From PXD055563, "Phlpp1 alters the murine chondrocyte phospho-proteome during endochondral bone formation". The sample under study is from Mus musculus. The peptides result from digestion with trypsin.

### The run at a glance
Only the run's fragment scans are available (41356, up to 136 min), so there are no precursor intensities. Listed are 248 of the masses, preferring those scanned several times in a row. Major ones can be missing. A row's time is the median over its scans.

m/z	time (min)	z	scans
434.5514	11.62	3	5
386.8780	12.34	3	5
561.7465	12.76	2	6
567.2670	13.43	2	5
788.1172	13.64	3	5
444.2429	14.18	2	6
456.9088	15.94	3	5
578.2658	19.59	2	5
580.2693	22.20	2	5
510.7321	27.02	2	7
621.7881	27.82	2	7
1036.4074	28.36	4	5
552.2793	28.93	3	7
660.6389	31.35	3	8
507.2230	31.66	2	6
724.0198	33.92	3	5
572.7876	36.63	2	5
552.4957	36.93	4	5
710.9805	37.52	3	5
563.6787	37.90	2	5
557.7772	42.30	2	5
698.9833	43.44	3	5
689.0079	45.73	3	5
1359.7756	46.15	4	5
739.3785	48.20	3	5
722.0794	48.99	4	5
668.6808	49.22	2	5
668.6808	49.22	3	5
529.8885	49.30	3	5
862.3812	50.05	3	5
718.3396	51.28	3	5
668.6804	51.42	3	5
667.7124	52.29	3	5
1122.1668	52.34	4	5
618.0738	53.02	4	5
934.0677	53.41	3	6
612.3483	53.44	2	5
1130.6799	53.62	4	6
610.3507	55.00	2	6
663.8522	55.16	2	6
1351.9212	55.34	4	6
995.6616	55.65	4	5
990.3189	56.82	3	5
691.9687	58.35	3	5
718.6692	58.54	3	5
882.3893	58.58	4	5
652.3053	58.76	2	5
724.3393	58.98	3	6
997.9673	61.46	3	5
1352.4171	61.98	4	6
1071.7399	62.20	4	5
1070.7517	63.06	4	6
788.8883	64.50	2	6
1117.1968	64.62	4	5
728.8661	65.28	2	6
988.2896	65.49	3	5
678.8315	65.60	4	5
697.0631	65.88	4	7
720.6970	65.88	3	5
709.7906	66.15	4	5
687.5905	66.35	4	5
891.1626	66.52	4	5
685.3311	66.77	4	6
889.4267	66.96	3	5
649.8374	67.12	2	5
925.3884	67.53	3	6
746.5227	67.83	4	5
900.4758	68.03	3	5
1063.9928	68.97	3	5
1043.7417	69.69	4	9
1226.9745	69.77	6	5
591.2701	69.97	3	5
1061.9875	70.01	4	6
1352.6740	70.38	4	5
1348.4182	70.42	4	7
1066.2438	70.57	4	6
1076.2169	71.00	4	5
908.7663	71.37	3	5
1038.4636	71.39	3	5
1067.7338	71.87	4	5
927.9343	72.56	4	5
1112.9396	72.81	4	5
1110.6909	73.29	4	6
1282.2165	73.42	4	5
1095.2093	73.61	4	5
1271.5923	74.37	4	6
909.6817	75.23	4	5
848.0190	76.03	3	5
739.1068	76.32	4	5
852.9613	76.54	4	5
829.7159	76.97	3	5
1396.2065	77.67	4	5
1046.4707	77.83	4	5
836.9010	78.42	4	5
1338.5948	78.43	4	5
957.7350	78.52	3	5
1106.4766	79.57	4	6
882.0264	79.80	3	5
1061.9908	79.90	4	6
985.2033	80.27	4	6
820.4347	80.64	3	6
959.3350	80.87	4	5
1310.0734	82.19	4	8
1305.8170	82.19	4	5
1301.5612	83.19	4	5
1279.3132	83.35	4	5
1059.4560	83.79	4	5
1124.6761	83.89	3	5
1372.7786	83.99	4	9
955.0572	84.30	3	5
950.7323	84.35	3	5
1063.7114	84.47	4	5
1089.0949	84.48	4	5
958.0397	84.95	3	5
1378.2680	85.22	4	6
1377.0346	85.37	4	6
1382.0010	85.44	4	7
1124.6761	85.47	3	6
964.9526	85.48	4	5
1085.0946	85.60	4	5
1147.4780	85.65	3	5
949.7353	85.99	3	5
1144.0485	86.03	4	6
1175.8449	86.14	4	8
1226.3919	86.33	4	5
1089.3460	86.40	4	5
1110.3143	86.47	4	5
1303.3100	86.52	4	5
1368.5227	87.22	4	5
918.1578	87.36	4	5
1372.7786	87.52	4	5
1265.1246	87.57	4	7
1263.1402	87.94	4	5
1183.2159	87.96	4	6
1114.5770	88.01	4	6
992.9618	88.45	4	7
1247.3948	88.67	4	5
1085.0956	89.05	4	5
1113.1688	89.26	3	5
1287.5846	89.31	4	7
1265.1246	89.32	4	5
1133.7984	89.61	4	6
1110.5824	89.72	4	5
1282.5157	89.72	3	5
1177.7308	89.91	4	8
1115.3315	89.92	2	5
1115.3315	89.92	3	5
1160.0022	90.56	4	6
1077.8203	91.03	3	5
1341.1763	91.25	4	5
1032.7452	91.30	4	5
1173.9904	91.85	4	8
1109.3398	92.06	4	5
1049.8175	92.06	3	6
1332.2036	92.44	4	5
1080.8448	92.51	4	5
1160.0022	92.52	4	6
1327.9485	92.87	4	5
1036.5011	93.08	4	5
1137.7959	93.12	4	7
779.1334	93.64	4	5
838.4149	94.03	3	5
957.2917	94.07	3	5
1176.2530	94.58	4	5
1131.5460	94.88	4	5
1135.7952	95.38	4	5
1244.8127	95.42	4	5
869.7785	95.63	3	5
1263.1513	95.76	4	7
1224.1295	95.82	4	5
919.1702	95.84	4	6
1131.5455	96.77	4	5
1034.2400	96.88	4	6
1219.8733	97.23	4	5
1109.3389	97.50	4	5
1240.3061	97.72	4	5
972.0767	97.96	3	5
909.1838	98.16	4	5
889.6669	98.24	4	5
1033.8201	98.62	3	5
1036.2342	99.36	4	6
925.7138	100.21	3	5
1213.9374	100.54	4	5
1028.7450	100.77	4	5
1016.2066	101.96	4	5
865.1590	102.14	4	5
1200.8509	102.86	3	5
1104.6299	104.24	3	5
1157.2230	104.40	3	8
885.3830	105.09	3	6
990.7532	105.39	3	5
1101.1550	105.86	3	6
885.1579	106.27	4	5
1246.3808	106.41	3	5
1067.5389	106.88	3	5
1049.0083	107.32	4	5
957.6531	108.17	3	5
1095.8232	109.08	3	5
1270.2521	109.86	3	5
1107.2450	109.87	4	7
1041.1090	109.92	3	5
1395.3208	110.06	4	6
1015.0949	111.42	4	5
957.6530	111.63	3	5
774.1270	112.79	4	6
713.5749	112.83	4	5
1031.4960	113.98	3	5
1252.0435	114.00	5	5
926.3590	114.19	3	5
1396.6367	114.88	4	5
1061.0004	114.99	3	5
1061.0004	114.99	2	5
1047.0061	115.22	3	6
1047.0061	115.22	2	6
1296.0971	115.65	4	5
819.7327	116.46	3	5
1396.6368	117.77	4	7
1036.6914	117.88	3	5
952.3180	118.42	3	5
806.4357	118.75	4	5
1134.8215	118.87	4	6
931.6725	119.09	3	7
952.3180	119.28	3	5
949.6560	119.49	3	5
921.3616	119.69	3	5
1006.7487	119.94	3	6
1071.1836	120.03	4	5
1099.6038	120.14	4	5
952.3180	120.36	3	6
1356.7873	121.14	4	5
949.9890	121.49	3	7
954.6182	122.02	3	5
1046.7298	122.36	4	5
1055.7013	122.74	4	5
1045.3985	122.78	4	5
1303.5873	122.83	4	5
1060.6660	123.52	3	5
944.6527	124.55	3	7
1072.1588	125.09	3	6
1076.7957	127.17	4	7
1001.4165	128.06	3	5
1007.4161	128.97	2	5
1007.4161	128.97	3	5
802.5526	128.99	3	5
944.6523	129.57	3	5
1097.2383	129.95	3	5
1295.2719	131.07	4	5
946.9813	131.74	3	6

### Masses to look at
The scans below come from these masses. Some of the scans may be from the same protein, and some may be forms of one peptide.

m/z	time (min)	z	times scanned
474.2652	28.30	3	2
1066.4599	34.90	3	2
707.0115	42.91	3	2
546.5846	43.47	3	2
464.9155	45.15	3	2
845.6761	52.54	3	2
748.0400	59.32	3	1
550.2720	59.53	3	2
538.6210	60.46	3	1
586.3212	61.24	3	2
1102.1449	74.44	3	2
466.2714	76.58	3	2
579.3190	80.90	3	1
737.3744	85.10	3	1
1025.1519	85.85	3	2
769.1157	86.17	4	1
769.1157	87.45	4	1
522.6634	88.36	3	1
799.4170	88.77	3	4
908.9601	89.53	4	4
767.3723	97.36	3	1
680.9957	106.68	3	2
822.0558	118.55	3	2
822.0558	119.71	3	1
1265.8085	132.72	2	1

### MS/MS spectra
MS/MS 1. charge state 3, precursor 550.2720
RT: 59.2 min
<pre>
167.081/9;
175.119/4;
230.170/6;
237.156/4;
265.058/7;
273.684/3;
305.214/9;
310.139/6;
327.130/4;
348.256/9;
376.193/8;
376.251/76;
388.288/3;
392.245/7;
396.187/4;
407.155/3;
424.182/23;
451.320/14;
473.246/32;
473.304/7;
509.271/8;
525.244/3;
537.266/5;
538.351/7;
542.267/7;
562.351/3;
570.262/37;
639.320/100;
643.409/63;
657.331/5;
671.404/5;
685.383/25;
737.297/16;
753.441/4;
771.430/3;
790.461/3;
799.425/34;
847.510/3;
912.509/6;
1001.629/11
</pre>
Leading candidate: (+304.21)-APPDNLPS(+79.97)PGGSR
Confidence: confident
Fragment assignments: 175.119 = y1; 265.058 = int PS(+79.97); 305.214 = cleaved tag; 310.139 = int PPD; 327.130 = int PDN; 348.256 = a1; 376.193 = y4; 376.251 = b1; 424.182 = int PPDN; 473.246 = y5; 473.304 = b2; 537.266 = int PPDNL; 542.267 = y6-H3PO4; 639.320 = y7-H3PO4; 685.383 = b4; 737.297 = y7; 771.430 = a5; 799.425 = b5; 912.509 = b6

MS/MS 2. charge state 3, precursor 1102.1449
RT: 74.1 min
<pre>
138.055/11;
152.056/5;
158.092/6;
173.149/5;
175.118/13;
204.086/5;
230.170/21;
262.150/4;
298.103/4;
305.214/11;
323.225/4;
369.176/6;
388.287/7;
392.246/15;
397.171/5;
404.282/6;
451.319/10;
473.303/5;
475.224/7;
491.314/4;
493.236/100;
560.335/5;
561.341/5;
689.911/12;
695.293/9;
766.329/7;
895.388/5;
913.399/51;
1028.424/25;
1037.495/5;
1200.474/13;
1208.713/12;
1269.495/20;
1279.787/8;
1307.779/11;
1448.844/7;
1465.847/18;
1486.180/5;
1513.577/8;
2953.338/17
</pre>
Leading candidate: (+304.21)-SVS(+79.97)K(+304.21)ESVASMGADS(+79.97)GDDFASDGSSSR
Confidence: fairly confident
Fragment assignments: 158.092 = y1-NH3; 175.118 = y1; 262.150 = y2; 305.214 = cleaved tag; 392.246 = b1; 473.303 = b2-H2O; 475.224 = y5-H2O; 491.314 = b2; 493.236 = y5; 560.335 = b3-H3PO4; 561.341 = b5-H3PO4 2+; 689.911 = b8-H3PO4 2+; 695.293 = y7; 766.329 = y8; 895.388 = y9-H2O; 913.399 = y9; 1028.424 = y10; 1200.474 = y12; 1208.713 = b6-H3PO4; 1269.495 = y13-H3PO4; 1307.779 = b7-H3PO4; 1465.847 = b9-H3PO4

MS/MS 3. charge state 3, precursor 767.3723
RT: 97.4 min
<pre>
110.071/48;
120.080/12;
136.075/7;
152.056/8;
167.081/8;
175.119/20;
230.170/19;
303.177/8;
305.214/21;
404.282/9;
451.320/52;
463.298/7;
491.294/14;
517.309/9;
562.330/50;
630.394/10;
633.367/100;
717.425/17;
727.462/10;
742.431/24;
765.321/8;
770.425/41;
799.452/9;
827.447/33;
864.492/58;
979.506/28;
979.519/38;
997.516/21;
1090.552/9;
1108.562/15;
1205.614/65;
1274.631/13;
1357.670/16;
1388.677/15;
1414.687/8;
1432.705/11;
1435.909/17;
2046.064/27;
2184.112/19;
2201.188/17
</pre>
Leading candidate: (+304.21)-WAAHGTS(+79.97)PEDFSLTLGAR
Confidence: fairly confident
Other contenders: (+304.21)-WAAHGT(+79.97)SPEDFSLTLGAR (doubtful)
Fragment assignments for the leading candidate: 110.071 = immonium H; 120.080 = immonium F; 175.119 = y1; 303.177 = y3; 305.214 = cleaved tag; 463.298 = a1; 491.294 = b1; 517.309 = y5; 562.330 = b2; 630.394 = y6; 633.367 = b3; 717.425 = y7; 742.431 = a4; 770.425 = b4; 799.452 = a5; 827.447 = b5; 864.492 = y8; 979.519 = y9; 997.516 = b7-H3PO4; 1090.552 = y10-H2O; 1108.562 = y10; 1205.614 = y11; 1274.631 = y12-H3PO4; 1432.705 = y14-H3PO4

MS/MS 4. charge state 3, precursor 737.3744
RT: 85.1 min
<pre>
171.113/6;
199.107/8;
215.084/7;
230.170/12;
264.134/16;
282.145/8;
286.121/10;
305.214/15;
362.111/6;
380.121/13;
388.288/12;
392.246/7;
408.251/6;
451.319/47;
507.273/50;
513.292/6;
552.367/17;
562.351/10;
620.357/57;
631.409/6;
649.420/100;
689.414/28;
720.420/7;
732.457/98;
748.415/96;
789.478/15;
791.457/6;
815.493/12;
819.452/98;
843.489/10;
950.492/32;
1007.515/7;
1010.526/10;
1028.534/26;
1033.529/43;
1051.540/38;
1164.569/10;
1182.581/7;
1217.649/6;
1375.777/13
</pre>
Leading candidate: (+304.21)-SDLQAMTMPTT(+79.97)PTK(+304.21)
Confidence: confident
Fragment assignments: 171.113 = int PT-CO; 199.107 = int PT; 305.214 = cleaved tag; 362.111 = int PTT(+79.97)-H2O; 380.121 = int PTT(+79.97); 392.246 = b1; 451.319 = y1; 507.273 = b2; 552.367 = y2; 620.357 = b3; 631.409 = y3-H2O; 649.420 = y3; 720.420 = a4; 732.457 = y4-H3PO4; 748.415 = b4; 791.457 = a5; 819.452 = b5; 950.492 = b6; 1010.526 = y6-H2O; 1028.534 = y6; 1033.529 = b7-H2O; 1051.540 = b7; 1164.569 = b8-H2O; 1182.581 = b8

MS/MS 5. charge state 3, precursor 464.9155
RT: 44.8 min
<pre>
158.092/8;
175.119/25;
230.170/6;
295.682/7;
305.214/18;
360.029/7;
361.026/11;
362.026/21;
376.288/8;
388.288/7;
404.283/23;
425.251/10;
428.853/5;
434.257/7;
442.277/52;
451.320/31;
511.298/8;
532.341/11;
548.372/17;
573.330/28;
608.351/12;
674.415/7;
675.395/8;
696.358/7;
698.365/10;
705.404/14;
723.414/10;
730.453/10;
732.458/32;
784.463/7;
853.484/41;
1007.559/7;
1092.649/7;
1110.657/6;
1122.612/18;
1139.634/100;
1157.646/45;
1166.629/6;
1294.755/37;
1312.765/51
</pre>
Leading candidate: (+304.21)-ERPPS(+79.97)PGLR
Confidence: confident
Fragment assignments: 158.092 = y1-NH3; 175.119 = y1; 295.682 = b2 2+; 305.214 = cleaved tag; 425.251 = y4-NH3; 434.257 = b1; 442.277 = y4; 511.298 = y5-H3PO4; 573.330 = b2-NH3; 608.351 = y6-H3PO4; 705.404 = y7-H3PO4; 784.463 = b4; 853.484 = b5-H3PO4; 1007.559 = b7-H3PO4

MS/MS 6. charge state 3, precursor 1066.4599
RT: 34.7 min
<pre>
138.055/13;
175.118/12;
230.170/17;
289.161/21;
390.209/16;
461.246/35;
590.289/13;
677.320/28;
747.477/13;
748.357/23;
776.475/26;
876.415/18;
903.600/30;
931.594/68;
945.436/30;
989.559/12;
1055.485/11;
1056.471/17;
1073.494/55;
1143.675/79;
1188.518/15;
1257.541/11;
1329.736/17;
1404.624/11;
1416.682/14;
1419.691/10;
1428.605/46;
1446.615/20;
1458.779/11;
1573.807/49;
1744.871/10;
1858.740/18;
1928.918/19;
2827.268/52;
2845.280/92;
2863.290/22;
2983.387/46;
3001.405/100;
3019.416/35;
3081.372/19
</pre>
Leading candidate: (+304.21)-GK(+304.21)HPDGEEDGNS(+79.97)DQS(+79.97)QASEATGGR
Confidence: confident
Fragment assignments: 175.118 = y1; 289.161 = y3; 390.209 = y4; 461.246 = y5; 590.289 = y6; 677.320 = y7; 748.357 = y8; 876.415 = y9; 903.600 = a3; 931.594 = b3; 945.436 = y10-H3PO4; 1073.494 = y11-H3PO4; 1143.675 = b5; 1188.518 = y12-H3PO4; 1329.736 = b7; 1458.779 = b8; 1573.807 = b9; 1744.871 = b11; 1928.918 = b13-H3PO4

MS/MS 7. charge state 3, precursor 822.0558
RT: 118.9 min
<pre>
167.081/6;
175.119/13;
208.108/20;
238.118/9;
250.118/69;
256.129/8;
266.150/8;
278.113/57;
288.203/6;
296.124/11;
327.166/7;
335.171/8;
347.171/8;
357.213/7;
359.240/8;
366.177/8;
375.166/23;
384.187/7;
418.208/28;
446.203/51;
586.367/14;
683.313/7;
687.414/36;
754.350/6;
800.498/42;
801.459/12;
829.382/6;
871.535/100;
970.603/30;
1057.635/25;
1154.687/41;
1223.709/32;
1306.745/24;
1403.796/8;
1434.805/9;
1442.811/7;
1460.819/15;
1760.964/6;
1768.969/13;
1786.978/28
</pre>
Leading candidate: (+42.01)-SS(+79.97)PPAPGTAGPTS(+79.97)PSVALTNLALR
Confidence: leaning
Other contenders: (+42.01)-S(+79.97)SPPAPGTAGPTS(+79.97)PSVALTNLALR (doubtful); (+42.01)-SSPPAPGT(+79.97)AGPTS(+79.97)PSVALTNLALR (doubtful)
Fragment assignments for the leading candidate: 175.119 = y1; 238.118 = int PGT-H2O; 256.129 = int PGT; 266.150 = int PPA; 288.203 = y2; 296.124 = b3-H3PO4; 327.166 = int APGT; 359.240 = y3; 384.187 = int PGTAG; 586.367 = y5; 687.414 = y6; 800.498 = y7; 871.535 = y8; 970.603 = y9; 1057.635 = y10; 1154.687 = y11; 1223.709 = y12-H3PO4

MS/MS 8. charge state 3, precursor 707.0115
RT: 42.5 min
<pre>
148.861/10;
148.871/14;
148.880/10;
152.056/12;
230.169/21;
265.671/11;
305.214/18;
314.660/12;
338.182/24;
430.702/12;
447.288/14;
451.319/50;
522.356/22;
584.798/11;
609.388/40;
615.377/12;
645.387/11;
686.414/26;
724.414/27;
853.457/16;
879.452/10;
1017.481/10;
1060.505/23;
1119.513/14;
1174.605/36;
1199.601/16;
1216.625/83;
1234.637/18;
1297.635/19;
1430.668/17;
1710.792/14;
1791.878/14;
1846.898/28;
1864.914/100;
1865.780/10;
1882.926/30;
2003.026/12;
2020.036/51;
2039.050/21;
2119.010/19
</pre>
Leading candidate: (+304.21)-RS(+79.97)YSSATEEDSAK(+304.21)
Confidence: fairly confident
Fragment assignments: 265.671 = b2-H3PO4 2+; 305.214 = cleaved tag; 314.660 = b2 2+; 430.702 = b4-H2O 2+; 451.319 = y1; 522.356 = y2; 584.798 = b8-H3PO4 2+; 609.388 = y3; 724.414 = y4; 853.457 = y5; 1119.513 = b7-H2O; 1297.635 = b9-H3PO4; 2119.010 = prec

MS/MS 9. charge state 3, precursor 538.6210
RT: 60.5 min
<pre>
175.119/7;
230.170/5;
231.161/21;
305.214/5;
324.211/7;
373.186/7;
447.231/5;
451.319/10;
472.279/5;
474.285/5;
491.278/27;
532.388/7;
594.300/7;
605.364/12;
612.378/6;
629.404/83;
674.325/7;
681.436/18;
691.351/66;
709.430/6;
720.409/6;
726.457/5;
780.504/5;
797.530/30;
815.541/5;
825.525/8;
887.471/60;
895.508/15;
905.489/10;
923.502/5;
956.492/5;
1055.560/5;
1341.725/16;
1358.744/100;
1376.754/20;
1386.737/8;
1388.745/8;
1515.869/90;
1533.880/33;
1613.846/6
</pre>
Leading candidate: (+304.21)-RVS(+79.97)PVPFQSGR
Confidence: confident
Fragment assignments: 175.119 = y1; 231.161 = b1 2+; 305.214 = cleaved tag; 373.186 = int PFQ; 447.231 = y4; 532.388 = a2; 594.300 = y5; 629.404 = b3-H3PO4; 674.325 = y6-NH3; 691.351 = y6; 726.457 = b4-H3PO4; 825.525 = b5-H3PO4; 887.471 = y8; 895.508 = a5; 905.489 = b5-H2O; 923.502 = b5; 956.492 = y9-H3PO4; 1055.560 = y10-H3PO4; 1613.846 = prec

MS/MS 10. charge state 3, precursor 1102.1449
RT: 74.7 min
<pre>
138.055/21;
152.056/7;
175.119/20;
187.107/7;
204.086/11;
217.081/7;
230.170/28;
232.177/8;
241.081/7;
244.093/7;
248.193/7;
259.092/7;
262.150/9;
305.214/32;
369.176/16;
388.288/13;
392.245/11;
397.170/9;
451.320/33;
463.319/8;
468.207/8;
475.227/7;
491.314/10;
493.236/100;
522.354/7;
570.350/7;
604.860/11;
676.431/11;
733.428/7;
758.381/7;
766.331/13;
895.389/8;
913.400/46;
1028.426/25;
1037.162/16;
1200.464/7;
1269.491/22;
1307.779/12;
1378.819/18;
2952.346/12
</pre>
The same precursor as scan 2. A modification may sit on another residue here, which would move the fragments between the two sites. Recurring here: scan 2's b2, y1, y2, y5, y8, y9, y10 and y12.
Leading candidate: (+304.21)-SVSK(+304.21)ES(+79.97)VASMGADS(+79.97)GDDFASDGSSSR
Confidence: fairly confident
Other contenders: (+304.21)-SVS(+79.97)K(+304.21)ESVASMGADS(+79.97)GDDFASDGSSSR (doubtful)
Fragment assignments for the leading candidate: 175.119 = y1; 187.107 = int VS; 244.093 = int GAD; 262.150 = y2; 305.214 = cleaved tag; 392.245 = b1; 463.319 = a2; 475.227 = y5-H2O; 491.314 = b2; 493.236 = y5; 570.350 = b5 2+; 604.860 = b6-H3PO4 2+; 733.428 = b9-H3PO4 2+; 766.331 = y8; 895.389 = y9-H2O; 913.400 = y9; 1028.426 = y10; 1200.464 = y12; 1269.491 = y13-H3PO4; 1307.779 = b7-H3PO4; 1378.819 = b8-H3PO4

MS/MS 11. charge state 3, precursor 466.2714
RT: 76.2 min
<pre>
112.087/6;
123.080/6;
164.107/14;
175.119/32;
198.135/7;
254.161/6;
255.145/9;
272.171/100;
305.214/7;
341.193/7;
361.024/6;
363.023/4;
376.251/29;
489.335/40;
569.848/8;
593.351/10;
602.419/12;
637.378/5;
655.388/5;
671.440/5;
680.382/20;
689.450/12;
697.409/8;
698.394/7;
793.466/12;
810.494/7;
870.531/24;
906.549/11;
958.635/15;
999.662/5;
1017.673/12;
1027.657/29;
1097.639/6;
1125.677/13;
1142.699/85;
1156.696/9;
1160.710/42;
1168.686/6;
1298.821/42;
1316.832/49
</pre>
Leading candidate: (+304.21)-ALLSLRS(+79.97)PR
Confidence: confident
Fragment assignments: 112.087 = immonium R-NH3; 175.119 = y1; 254.161 = y2-H2O; 255.145 = y2-NH3; 272.171 = y2; 305.214 = cleaved tag; 341.193 = y3-H3PO4; 376.251 = b1; 489.335 = b2; 602.419 = b3; 671.440 = b4-H2O; 689.450 = b4; 697.409 = y6-H3PO4; 810.494 = y7-H3PO4; 958.635 = b6; 1027.657 = b7-H3PO4

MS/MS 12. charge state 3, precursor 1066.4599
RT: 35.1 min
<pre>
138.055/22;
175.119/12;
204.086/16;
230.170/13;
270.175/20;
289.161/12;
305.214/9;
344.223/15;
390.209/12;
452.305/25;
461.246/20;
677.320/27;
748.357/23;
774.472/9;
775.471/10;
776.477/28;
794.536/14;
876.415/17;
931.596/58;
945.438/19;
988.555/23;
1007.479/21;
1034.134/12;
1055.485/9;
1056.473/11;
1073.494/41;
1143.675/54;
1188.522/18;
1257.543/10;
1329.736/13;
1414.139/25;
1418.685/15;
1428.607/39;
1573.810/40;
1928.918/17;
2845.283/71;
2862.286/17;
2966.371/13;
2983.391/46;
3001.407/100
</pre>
Same precursor as scan 6 and at about the same time. Recurring here: scan 6's b9, y1, y3, y4, y5, y7, y8 and y9.
Leading candidate: (+304.21)-GK(+304.21)HPDGEEDGNS(+79.97)DQS(+79.97)QASEATGGR
Confidence: confident
Fragment assignments: 175.119 = y1; 289.161 = y3; 305.214 = cleaved tag; 390.209 = y4; 461.246 = y5; 677.320 = y7; 748.357 = y8; 794.536 = b2; 876.415 = y9; 931.596 = b3; 945.438 = y10-H3PO4; 1073.494 = y11-H3PO4; 1143.675 = b5; 1188.522 = y12-H3PO4; 1329.736 = b7; 1573.810 = b9; 1928.918 = b13-H3PO4

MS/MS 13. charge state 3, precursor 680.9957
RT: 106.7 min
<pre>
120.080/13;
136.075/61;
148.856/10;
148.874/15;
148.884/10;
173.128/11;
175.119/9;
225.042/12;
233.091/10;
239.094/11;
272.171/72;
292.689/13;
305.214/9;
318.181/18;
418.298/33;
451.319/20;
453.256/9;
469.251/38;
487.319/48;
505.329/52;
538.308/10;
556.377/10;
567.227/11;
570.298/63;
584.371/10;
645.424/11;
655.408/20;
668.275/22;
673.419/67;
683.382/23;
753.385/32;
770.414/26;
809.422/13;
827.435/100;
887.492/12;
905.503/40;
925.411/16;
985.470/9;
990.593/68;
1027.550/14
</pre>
Leading candidate: (+304.21)-LS(+79.97)PAYSLGSLTGAS(+79.97)PR
Confidence: confident
Fragment assignments: 136.075 = immonium Y; 175.119 = y1; 272.171 = y2; 305.214 = cleaved tag; 418.298 = b1; 469.251 = y5-H3PO4; 487.319 = b2-H3PO4; 567.227 = y5; 570.298 = y6-H3PO4; 584.371 = b3-H3PO4; 655.408 = b4-H3PO4; 668.275 = y6; 683.382 = y7-H3PO4; 753.385 = b4; 770.414 = y8-H3PO4; 827.435 = y9-H3PO4; 905.503 = b6-H3PO4; 925.411 = y9; 985.470 = b6-H2O; 1027.550 = y11-H3PO4

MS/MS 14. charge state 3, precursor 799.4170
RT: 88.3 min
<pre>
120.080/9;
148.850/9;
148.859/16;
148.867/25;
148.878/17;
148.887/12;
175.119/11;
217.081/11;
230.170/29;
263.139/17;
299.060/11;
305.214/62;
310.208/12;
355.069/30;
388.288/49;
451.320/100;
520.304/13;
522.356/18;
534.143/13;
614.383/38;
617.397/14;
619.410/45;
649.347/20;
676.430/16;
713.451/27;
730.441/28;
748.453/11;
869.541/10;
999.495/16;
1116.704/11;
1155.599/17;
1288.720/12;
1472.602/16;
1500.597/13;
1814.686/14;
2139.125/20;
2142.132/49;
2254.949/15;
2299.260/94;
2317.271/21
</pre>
Leading candidate: none found

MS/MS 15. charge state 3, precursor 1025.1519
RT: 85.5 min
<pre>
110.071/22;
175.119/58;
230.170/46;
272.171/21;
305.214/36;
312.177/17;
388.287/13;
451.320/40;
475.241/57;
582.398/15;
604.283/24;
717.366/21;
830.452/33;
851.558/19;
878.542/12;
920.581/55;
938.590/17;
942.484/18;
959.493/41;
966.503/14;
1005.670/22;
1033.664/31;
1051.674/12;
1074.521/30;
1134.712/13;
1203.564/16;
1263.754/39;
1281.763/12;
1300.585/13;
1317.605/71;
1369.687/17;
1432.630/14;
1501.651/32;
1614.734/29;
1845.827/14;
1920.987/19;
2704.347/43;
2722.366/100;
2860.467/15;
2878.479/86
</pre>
Leading candidate: (+304.21)-K(+304.21)NSIT(+79.97)EIS(+79.97)DNEDELLEYHR
Confidence: confident
Fragment assignments: 110.071 = immonium H; 175.119 = y1; 305.214 = cleaved tag; 312.177 = y2; 475.241 = y3; 604.283 = y4; 717.366 = y5; 830.452 = y6; 851.558 = b2; 920.581 = b3-H2O; 938.590 = b3; 959.493 = y7; 1033.664 = b4-H2O; 1051.674 = b4; 1074.521 = y8; 1134.712 = b5-H3PO4; 1203.564 = y9; 1263.754 = b6-H3PO4; 1300.585 = y10-NH3; 1317.605 = y10; 1432.630 = y11; 1501.651 = y12-H3PO4; 1614.734 = y13-H3PO4

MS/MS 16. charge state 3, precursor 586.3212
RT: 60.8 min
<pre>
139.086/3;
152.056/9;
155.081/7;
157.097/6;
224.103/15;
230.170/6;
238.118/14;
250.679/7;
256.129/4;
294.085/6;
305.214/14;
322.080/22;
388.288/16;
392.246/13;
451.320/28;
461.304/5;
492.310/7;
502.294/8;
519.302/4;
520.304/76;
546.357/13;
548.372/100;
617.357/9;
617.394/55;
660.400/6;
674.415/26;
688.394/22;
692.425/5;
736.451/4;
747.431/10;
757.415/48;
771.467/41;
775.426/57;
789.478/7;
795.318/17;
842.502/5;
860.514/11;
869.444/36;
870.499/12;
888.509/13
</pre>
Leading candidate: (+304.21)-SQPASIPGS(+79.97)PK(+304.21)
Confidence: confident
Fragment assignments: 155.081 = int PG; 238.118 = int PAS-H2O; 256.129 = int PAS; 305.214 = cleaved tag; 322.080 = int PGS(+79.97); 392.246 = b1; 451.320 = y1; 492.310 = a2; 502.294 = b2-H2O; 520.304 = b2; 548.372 = y2; 617.357 = b3; 617.394 = y3-H3PO4; 660.400 = a4; 674.415 = y4-H3PO4; 688.394 = b4; 747.431 = a5; 757.415 = b5-H2O; 771.467 = y5-H3PO4; 775.426 = b5; 860.514 = a6; 869.444 = y5; 870.499 = b6-H2O; 888.509 = b6

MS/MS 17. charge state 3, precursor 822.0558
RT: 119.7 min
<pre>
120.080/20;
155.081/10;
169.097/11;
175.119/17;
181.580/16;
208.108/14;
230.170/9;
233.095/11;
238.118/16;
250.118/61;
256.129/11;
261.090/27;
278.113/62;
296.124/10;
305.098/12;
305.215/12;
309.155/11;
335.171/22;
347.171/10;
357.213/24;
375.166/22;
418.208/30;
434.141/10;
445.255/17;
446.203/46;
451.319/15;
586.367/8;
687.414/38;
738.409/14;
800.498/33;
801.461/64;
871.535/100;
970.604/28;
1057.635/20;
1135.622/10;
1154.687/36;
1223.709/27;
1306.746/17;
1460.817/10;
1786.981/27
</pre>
Leading candidate: (+42.01)-SS(+79.97)PPAPGTAGPTS(+79.97)PSVALTNLALR
Confidence: tentative
Other contenders: (+42.01)-S(+79.97)SPPAPGTAGPTS(+79.97)PSVALTNLALR (doubtful); (+42.01)-SSPPAPGT(+79.97)AGPTS(+79.97)PSVALTNLALR (doubtful)
Fragment assignments for the leading candidate: 175.119 = y1; 238.118 = int PGT-H2O; 256.129 = int PGT; 296.124 = b3-H3PO4; 586.367 = y5; 687.414 = y6; 800.498 = y7; 871.535 = y8; 970.604 = y9; 1057.635 = y10; 1154.687 = y11; 1223.709 = y12-H3PO4

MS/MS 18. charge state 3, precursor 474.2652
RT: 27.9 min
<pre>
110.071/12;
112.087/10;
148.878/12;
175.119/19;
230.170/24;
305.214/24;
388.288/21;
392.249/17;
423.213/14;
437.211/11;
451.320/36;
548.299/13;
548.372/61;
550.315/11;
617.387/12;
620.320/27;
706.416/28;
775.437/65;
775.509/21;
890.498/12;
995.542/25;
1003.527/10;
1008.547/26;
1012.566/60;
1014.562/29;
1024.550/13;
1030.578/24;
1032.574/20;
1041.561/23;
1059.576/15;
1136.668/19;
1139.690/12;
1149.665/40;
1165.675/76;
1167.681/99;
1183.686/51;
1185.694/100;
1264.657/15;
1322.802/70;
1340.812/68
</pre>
Leading candidate: (+304.21)-SGTRS(+79.97)PK(+304.21)
Confidence: leaning
Other contenders: (+304.21)-SASRS(+79.97)PK(+304.21) (doubtful)
Fragment assignments for the leading candidate: 112.087 = immonium R-NH3; 305.214 = cleaved tag; 392.249 = b1; 437.211 = b5 2+; 451.320 = y1; 548.372 = y2; 550.315 = b3; 706.416 = b4; 775.437 = b5-H3PO4

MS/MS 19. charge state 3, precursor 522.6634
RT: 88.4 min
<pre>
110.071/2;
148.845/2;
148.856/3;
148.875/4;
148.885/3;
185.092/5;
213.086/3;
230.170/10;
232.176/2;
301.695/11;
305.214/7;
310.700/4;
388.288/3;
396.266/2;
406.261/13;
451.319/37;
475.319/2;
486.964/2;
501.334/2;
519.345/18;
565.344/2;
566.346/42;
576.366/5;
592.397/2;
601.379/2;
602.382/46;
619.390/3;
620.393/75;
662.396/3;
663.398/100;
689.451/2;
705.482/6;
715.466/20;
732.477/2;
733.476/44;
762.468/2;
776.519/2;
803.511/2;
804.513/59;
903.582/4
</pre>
Leading candidate: (+304.21)-TITIAVPDK(+304.21)
Confidence: confident
Fragment assignments: 185.092 = int PD-CO; 213.086 = int PD; 305.214 = cleaved tag; 406.261 = b1; 451.319 = y1; 501.334 = b2-H2O; 519.345 = b2; 566.346 = y2; 592.397 = a3; 602.382 = b3-H2O; 620.393 = b3; 663.398 = y3; 705.482 = a4; 715.466 = b4-H2O; 733.476 = b4; 762.468 = y4; 776.519 = a5; 804.513 = b5; 903.582 = b6

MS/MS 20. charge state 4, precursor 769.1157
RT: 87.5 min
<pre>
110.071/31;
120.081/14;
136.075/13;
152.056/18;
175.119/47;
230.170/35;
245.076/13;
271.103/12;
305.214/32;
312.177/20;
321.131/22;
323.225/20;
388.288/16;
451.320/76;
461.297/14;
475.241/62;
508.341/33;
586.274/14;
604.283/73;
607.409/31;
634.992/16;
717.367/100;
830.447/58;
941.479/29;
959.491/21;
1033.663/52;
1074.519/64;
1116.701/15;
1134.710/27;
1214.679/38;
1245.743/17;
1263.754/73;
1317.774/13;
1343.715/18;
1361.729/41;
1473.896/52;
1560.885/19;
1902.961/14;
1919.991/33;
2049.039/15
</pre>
The same neutral mass as scan 15, at another charge, but 2 min later. A modification may sit on another residue here, which would move the fragments between the two sites. Recurring here: scan 15's y1, y2, y3, y4, y5, y6, y7 and y8.
Leading candidate: (+304.21)-K(+304.21)NS(+79.97)ITEIS(+79.97)DNEDELLEYHR
Confidence: confident
Fragment assignments: 110.071 = immonium H; 136.075 = immonium Y; 175.119 = y1; 245.076 = int ED; 305.214 = cleaved tag; 312.177 = y2; 475.241 = y3; 586.274 = y4-H2O; 604.283 = y4; 717.367 = y5; 830.447 = y6; 941.479 = y7-H2O; 959.491 = y7; 1033.663 = b4-H3PO4; 1074.519 = y8; 1134.710 = b5-H3PO4; 1214.679 = b5-H2O; 1263.754 = b6-H3PO4; 1343.715 = b6-H2O; 1361.729 = b6

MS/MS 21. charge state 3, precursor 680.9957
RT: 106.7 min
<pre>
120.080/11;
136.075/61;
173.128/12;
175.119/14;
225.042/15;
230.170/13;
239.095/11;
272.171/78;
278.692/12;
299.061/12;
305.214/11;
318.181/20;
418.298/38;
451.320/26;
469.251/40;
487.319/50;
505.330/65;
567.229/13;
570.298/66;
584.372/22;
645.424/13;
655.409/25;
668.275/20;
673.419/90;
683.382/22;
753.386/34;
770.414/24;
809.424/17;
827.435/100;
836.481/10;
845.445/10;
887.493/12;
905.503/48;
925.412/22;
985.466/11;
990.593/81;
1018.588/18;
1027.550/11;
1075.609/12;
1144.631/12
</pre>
Same precursor as scan 13 and at about the same time. A modification may sit on another residue here, which would move the fragments between the two sites. Shared peaks include that scan's b1, y1, y2, y5, y6 and y9.
Leading candidate: (+304.21)-LSPAYS(+79.97)LGSLTGAS(+79.97)PR
Confidence: leaning
Other contenders: (+304.21)-LS(+79.97)PAYSLGSLTGAS(+79.97)PR (doubtful)
Fragment assignments for the leading candidate: 136.075 = immonium Y; 175.119 = y1; 272.171 = y2; 305.214 = cleaved tag; 418.298 = b1; 469.251 = y5-H3PO4; 487.319 = b2-H2O; 505.330 = b2; 567.229 = y5; 570.298 = y6-H3PO4; 584.372 = b3-H2O; 645.424 = a4; 655.409 = b4-H2O; 668.275 = y6; 673.419 = b4; 683.382 = y7-H3PO4; 770.414 = y8-H3PO4; 827.435 = y9-H3PO4; 836.481 = b5; 905.503 = b6-H3PO4; 925.412 = y9; 985.466 = b6-H2O; 1018.588 = b7-H3PO4; 1075.609 = b8-H3PO4

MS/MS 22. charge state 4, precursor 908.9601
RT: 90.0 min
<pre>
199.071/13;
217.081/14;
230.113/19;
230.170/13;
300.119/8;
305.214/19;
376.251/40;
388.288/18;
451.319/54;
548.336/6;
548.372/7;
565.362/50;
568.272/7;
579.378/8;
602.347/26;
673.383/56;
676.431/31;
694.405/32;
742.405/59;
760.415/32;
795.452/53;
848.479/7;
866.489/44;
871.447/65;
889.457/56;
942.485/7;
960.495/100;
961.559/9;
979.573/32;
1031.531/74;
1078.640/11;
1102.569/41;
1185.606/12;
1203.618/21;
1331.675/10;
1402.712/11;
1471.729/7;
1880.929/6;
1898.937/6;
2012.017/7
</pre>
Leading candidate: (+304.21)-APEASEAAATQAS(+79.97)PTTQLSETQVLATENK(+304.21)
Confidence: leaning
Other contenders: (+304.21)-APEASEAAATQASPTTQLS(+79.97)ETQVLATENK(+304.21) (doubtful); (+304.21)-APEASEAAATQASPTT(+79.97)QLSETQVLATENK(+304.21) (doubtful); (+304.21)-APEASEAAATQASPT(+79.97)TQLSETQVLATENK(+304.21) (doubtful)
Fragment assignments for the leading candidate: 199.071 = int SE-H2O; 217.081 = int SE; 230.113 = int TQ; 305.214 = cleaved tag; 376.251 = b1; 451.319 = y1; 548.336 = y2-NH3; 565.362 = y2; 602.347 = b3; 673.383 = b4; 694.405 = y3; 742.405 = b5-H2O; 760.415 = b5; 795.452 = y4; 848.479 = y5-H2O; 866.489 = y5; 871.447 = b6-H2O; 889.457 = b6; 942.485 = b7-H2O; 960.495 = b7; 961.559 = y6-H2O; 979.573 = y6; 1031.531 = b8; 1078.640 = y7; 1102.569 = b9; 1185.606 = b10-H2O; 1203.618 = b10; 1331.675 = b11; 1402.712 = b12; 1471.729 = b13-H3PO4; 1898.937 = b17-H3PO4; 2012.017 = b18-H3PO4

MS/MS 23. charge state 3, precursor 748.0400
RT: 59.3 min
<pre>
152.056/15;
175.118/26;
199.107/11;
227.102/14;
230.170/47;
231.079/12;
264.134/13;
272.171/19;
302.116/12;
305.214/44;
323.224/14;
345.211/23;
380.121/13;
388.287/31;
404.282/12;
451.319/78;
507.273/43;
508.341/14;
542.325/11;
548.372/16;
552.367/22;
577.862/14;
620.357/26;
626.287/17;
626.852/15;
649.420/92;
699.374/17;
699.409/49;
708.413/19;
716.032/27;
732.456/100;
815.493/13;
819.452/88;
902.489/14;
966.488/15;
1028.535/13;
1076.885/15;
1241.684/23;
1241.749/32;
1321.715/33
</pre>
Relative to scan 4, the neutral mass is about 32.00 Da heavier. The peaks in common include that scan's b2, b3, b5, y1, y2, y3 and y6.
Leading candidate: (+304.21)-SDLQAM(+15.99)TM(+15.99)PTT(+79.97)PTK(+304.21)
Confidence: fairly confident
Fragment assignments: 199.107 = int PT; 305.214 = cleaved tag; 380.121 = int PTT(+79.97); 451.319 = y1; 507.273 = b2; 552.367 = y2; 620.357 = b3; 649.420 = y3; 732.456 = y4-H3PO4; 819.452 = b5; 902.489 = b6-CH4SO; 966.488 = b6; 1028.535 = y6

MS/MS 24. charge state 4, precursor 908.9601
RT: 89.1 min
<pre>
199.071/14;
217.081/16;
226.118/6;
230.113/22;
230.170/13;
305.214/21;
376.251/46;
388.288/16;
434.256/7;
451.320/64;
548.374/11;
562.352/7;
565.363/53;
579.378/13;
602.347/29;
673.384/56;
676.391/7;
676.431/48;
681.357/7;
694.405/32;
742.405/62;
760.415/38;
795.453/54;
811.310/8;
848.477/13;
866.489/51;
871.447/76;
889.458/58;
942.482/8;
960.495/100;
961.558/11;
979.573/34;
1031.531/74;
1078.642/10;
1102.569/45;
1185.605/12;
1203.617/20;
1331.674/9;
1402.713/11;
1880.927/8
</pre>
Leading candidate: (+304.21)-APEASEAAATQAS(+79.97)PTTQLSETQVLATENK(+304.21)
Confidence: leaning
Other contenders: (+304.21)-APEASEAAATQASPTTQLS(+79.97)ETQVLATENK(+304.21) (doubtful); (+304.21)-APEASEAAATQASPT(+79.97)TQLSETQVLATENK(+304.21) (doubtful); (+304.21)-APEASEAAATQASPTT(+79.97)QLSETQVLATENK(+304.21) (doubtful)
Fragment assignments for the leading candidate: 199.071 = int SE-H2O; 217.081 = int SE; 230.113 = int TQ; 305.214 = cleaved tag; 376.251 = b1; 451.320 = y1; 565.363 = y2; 602.347 = b3; 673.384 = b4; 676.391 = y3-H2O; 694.405 = y3; 742.405 = b5-H2O; 760.415 = b5; 795.453 = y4; 848.477 = y5-H2O; 866.489 = y5; 871.447 = b6-H2O; 889.458 = b6; 942.482 = b7-H2O; 960.495 = b7; 961.558 = y6-H2O; 979.573 = y6; 1031.531 = b8; 1078.642 = y7; 1102.569 = b9; 1185.605 = b10-H2O; 1203.617 = b10; 1331.674 = b11; 1402.713 = b12

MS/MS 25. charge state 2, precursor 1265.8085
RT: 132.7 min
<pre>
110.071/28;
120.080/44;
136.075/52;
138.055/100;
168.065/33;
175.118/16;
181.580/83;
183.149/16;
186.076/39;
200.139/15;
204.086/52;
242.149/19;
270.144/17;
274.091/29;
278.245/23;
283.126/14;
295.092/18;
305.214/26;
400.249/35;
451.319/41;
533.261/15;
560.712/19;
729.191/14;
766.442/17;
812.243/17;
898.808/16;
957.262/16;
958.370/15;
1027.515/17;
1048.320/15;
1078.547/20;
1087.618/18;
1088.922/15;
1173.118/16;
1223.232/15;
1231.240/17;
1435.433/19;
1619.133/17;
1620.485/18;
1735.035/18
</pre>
Leading candidate: not identified

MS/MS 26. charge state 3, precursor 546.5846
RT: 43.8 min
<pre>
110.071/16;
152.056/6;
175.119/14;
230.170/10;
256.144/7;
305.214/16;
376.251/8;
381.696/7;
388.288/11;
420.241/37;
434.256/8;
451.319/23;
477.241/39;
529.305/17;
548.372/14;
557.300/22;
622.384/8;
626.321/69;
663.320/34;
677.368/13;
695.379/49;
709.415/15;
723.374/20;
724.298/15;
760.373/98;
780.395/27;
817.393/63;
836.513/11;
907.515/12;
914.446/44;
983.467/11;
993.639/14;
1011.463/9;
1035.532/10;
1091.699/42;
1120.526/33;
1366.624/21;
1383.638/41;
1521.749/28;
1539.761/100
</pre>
Leading candidate: (+304.21)-DHS(+79.97)PGPWSQSR
Confidence: confident
Fragment assignments: 110.071 = immonium H; 175.119 = y1; 305.214 = cleaved tag; 420.241 = b1; 477.241 = y4; 529.305 = a2; 557.300 = b2; 626.321 = b3-H3PO4; 663.320 = y5; 723.374 = b4-H3PO4; 724.298 = b3; 760.373 = y6; 780.395 = b5-H3PO4; 817.393 = y7; 914.446 = y8; 983.467 = y9-H3PO4; 1120.526 = y10-H3PO4

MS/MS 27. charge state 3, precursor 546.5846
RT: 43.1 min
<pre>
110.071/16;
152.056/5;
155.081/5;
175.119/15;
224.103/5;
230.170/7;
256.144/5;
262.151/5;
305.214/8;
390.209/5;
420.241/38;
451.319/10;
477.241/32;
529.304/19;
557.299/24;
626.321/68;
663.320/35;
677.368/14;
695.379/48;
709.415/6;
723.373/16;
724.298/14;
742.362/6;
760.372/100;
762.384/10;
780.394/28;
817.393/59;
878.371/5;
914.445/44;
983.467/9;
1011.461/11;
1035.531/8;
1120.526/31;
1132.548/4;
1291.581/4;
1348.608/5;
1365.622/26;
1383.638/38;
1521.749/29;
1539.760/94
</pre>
The same precursor as scan 26. Recurring here: scan 26's b2, b3, y1, y4, y5, y6, y7 and y8.
Leading candidate: (+304.21)-DHS(+79.97)PGPWSQSR
Confidence: confident
Fragment assignments: 110.071 = immonium H; 155.081 = int PG; 175.119 = y1; 262.151 = y2; 305.214 = cleaved tag; 390.209 = y3; 420.241 = b1; 477.241 = y4; 529.304 = a2; 557.299 = b2; 626.321 = b3-H3PO4; 663.320 = y5; 723.373 = b4-H3PO4; 724.298 = b3; 742.362 = y6-H2O; 760.372 = y6; 780.394 = b5-H3PO4; 817.393 = y7; 878.371 = b5; 914.445 = y8; 983.467 = y9-H3PO4; 1120.526 = y10-H3PO4

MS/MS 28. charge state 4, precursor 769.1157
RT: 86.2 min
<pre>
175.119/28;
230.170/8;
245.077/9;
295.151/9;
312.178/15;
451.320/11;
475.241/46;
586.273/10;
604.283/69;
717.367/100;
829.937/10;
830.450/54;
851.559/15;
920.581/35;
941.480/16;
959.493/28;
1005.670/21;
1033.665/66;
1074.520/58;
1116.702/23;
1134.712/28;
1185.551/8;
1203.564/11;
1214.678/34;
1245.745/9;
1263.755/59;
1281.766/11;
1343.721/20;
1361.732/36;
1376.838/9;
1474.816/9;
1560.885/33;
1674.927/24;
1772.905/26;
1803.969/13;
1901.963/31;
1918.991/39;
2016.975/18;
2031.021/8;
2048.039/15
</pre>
Same precursor as scan 20. Shared peaks include scan 20's y1, y2, y3, y4, y5, y6, y7 and y8.
Leading candidate: (+304.21)-K(+304.21)NS(+79.97)ITEIS(+79.97)DNEDELLEYHR
Confidence: confident
Fragment assignments: 175.119 = y1; 245.077 = int ED; 295.151 = y2-NH3; 312.178 = y2; 475.241 = y3; 586.273 = y4-H2O; 604.283 = y4; 717.367 = y5; 829.937 = b9-H3PO4 2+; 830.450 = y6; 851.559 = b2; 920.581 = b3-H3PO4; 941.480 = y7-H2O; 959.493 = y7; 1033.665 = b4-H3PO4; 1074.520 = y8; 1134.712 = b5-H3PO4; 1185.551 = y9-H2O; 1203.564 = y9; 1214.678 = b5-H2O; 1263.755 = b6-H3PO4; 1343.721 = b6-H2O; 1361.732 = b6; 1376.838 = b7-H3PO4; 1474.816 = b7; 1772.905 = b10-H3PO4; 1901.963 = b11-H3PO4; 2016.975 = b12-H3PO4

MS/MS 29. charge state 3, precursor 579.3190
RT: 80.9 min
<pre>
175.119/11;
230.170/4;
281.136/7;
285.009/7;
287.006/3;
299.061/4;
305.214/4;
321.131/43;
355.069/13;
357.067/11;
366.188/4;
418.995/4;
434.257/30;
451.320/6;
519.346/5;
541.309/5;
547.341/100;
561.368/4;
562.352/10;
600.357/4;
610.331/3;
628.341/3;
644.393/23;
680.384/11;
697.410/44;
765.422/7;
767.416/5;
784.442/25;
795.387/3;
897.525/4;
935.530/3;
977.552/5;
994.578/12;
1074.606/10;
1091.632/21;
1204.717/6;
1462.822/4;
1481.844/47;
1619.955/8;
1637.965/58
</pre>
Leading candidate: (+304.21)-ELPPLSPSLS(+79.97)RR
Confidence: tentative
Other contenders: (+304.21)-ELPPLSPS(+79.97)LSRR (tentative)
Fragment assignments for the leading candidate: 175.119 = y1; 305.214 = cleaved tag; 434.257 = b1; 519.346 = a2; 547.341 = b2; 600.357 = y5-H3PO4; 644.393 = b3; 697.410 = y6-H3PO4; 784.442 = y7-H3PO4; 795.387 = y6; 897.525 = y8-H3PO4; 994.578 = y9-H3PO4; 1091.632 = y10-H3PO4; 1204.717 = y11-H3PO4

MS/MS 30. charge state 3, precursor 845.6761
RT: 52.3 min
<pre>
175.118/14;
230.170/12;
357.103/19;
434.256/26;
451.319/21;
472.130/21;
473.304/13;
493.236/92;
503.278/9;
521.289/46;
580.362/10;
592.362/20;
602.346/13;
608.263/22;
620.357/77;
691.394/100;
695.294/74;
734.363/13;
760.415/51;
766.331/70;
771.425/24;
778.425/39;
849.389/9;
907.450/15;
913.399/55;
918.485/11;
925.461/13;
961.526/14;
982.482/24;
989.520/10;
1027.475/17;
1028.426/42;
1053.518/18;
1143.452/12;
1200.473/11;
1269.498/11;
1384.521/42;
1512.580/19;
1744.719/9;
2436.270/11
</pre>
Against scan 2, the neutral mass is about 769.41 Da lighter. Shared peaks include that scan's y1, y5, y7, y8, y9, y10 and y12.
Leading candidate: (+304.21)-ESVASM(+15.99)GADS(+79.97)GDDFASDGSSSR
Confidence: confident
Fragment assignments: 175.118 = y1; 434.256 = b1; 493.236 = y5; 503.278 = b2-H2O; 521.289 = b2; 592.362 = a3; 602.346 = b3-H2O; 608.263 = y6; 620.357 = b3; 691.394 = b4; 695.294 = y7; 760.415 = b5-H2O; 766.331 = y8; 778.425 = b5; 907.450 = b6-H2O; 913.399 = y9; 918.485 = b7-CH4SO; 925.461 = b6; 982.482 = b7; 989.520 = b8-CH4SO; 1028.426 = y10; 1053.518 = b8; 1143.452 = y11; 1200.473 = y12; 1269.498 = y13-H3PO4; 1384.521 = y14-H3PO4; 1512.580 = y16-H3PO4

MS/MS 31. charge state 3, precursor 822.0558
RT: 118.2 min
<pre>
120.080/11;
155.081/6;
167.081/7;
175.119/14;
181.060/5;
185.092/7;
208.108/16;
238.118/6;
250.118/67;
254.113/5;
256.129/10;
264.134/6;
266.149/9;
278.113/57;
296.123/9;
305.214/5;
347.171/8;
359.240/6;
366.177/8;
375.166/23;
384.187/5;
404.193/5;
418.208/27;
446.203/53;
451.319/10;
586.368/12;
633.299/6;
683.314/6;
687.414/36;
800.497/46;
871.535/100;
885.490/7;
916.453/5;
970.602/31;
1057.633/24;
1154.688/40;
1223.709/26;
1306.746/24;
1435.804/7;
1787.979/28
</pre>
Leading candidate: (+42.01)-SS(+79.97)PPAPGTAGPTS(+79.97)PSVALTNLALR
Confidence: tentative
Other contenders: (+42.01)-S(+79.97)SPPAPGTAGPTS(+79.97)PSVALTNLALR (doubtful); (+42.01)-SSPPAPGT(+79.97)AGPTS(+79.97)PSVALTNLALR (doubtful)
Fragment assignments for the leading candidate: 155.081 = int PG; 167.081 = int PS-H2O; 175.119 = y1; 185.092 = int PS; 238.118 = int PGT-H2O; 256.129 = int PGT; 266.149 = int PPA; 296.123 = b3-H3PO4; 359.240 = y3; 384.187 = int PGTAG; 586.368 = y5; 687.414 = y6; 800.497 = y7; 871.535 = y8; 970.602 = y9; 1057.633 = y10; 1154.688 = y11; 1223.709 = y12-H3PO4

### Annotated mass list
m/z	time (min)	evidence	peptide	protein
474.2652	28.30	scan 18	(+304.21)-SGTRS(+79.97)PK(+304.21) (uncertain)	Srsf11, if the peptide is right
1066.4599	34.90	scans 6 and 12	(+304.21)-GK(+304.21)HPDGEEDGNS(+79.97)DQS(+79.97)QASEATGGR	Maged2
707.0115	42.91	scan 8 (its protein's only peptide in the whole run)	(+304.21)-RS(+79.97)YSSATEEDSAK(+304.21)	Srek1ip1 (rests on one peptide)
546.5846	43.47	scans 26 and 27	(+304.21)-DHS(+79.97)PGPWSQSR	Zrsr2
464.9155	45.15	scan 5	(+304.21)-ERPPS(+79.97)PGLR	Phldb1
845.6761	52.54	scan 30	(+304.21)-ESVASM(+15.99)GADS(+79.97)GDDFASDGSSSR	Golga1
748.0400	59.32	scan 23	(+304.21)-SDLQAM(+15.99)TM(+15.99)PTT(+79.97)PTK(+304.21)	Maged2
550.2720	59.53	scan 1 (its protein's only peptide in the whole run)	(+304.21)-APPDNLPS(+79.97)PGGSR	Atf4 (rests on one peptide)
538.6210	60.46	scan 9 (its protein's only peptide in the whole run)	(+304.21)-RVS(+79.97)PVPFQSGR	Map3k1 (rests on one peptide)
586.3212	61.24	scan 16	(+304.21)-SQPASIPGS(+79.97)PK(+304.21)	Phldb1
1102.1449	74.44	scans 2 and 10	(+304.21)-SVS(+79.97)K(+304.21)ESVASMGADS(+79.97)GDDFASDGSSSR	Golga1
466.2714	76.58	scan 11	(+304.21)-ALLSLRS(+79.97)PR	Maged2
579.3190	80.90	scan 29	(+304.21)-ELPPLSPSLS(+79.97)RR (site uncertain)	Phldb1
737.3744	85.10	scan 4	(+304.21)-SDLQAMTMPTT(+79.97)PTK(+304.21)	Maged2
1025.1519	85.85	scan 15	(+304.21)-K(+304.21)NSIT(+79.97)EIS(+79.97)DNEDELLEYHR	Phldb1
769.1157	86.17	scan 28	(+304.21)-K(+304.21)NS(+79.97)ITEIS(+79.97)DNEDELLEYHR	Phldb1
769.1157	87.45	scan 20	(+304.21)-K(+304.21)NS(+79.97)ITEIS(+79.97)DNEDELLEYHR	Phldb1
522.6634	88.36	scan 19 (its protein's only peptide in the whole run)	(+304.21)-TITIAVPDK(+304.21)	Lamp2 (rests on one peptide)
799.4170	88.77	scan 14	unlabelled	-
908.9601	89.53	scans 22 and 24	(+304.21)-APEASEAAATQAS(+79.97)PTTQLSETQVLATENK(+304.21) (site uncertain)	Maged2
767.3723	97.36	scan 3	(+304.21)-WAAHGTS(+79.97)PEDFSLTLGAR (site uncertain)	Phldb1
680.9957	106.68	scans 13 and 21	(+304.21)-LS(+79.97)PAYSLGSLTGAS(+79.97)PR	Phldb1
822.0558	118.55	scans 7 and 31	(+42.01)-SS(+79.97)PPAPGTAGPTS(+79.97)PSVALTNLALR (site uncertain)	Srsf11
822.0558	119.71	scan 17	(+42.01)-SS(+79.97)PPAPGTAGPTS(+79.97)PSVALTNLALR (uncertain)	Srsf11, if the peptide is right
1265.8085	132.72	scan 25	unlabelled	-

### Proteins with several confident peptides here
- Scans 2, 10 and 30: 2 peptides of Golgin subfamily A member 1 (Golga1, Q9CW79). These scans cover residues 28-53 of its 758 residues.
- Scans 3, 5, 13, 15, 16, 20, 21, 28 and 29: 6 peptides of Pleckstrin homology-like domain family B member 1 (Phldb1, Q6PDH0). These scans cover residues 321-329, 374-384, 458-469, 497-514, 540-555 and 578-596 of its 1371 residues.
- Scans 4, 6, 11, 12, 22, 23 and 24: 4 peptides of Melanoma-associated antigen D1 (Maged2, Q9ER67). These scans cover residues 72-100, 111-124, 180-203 and 241-249 of its 616 residues.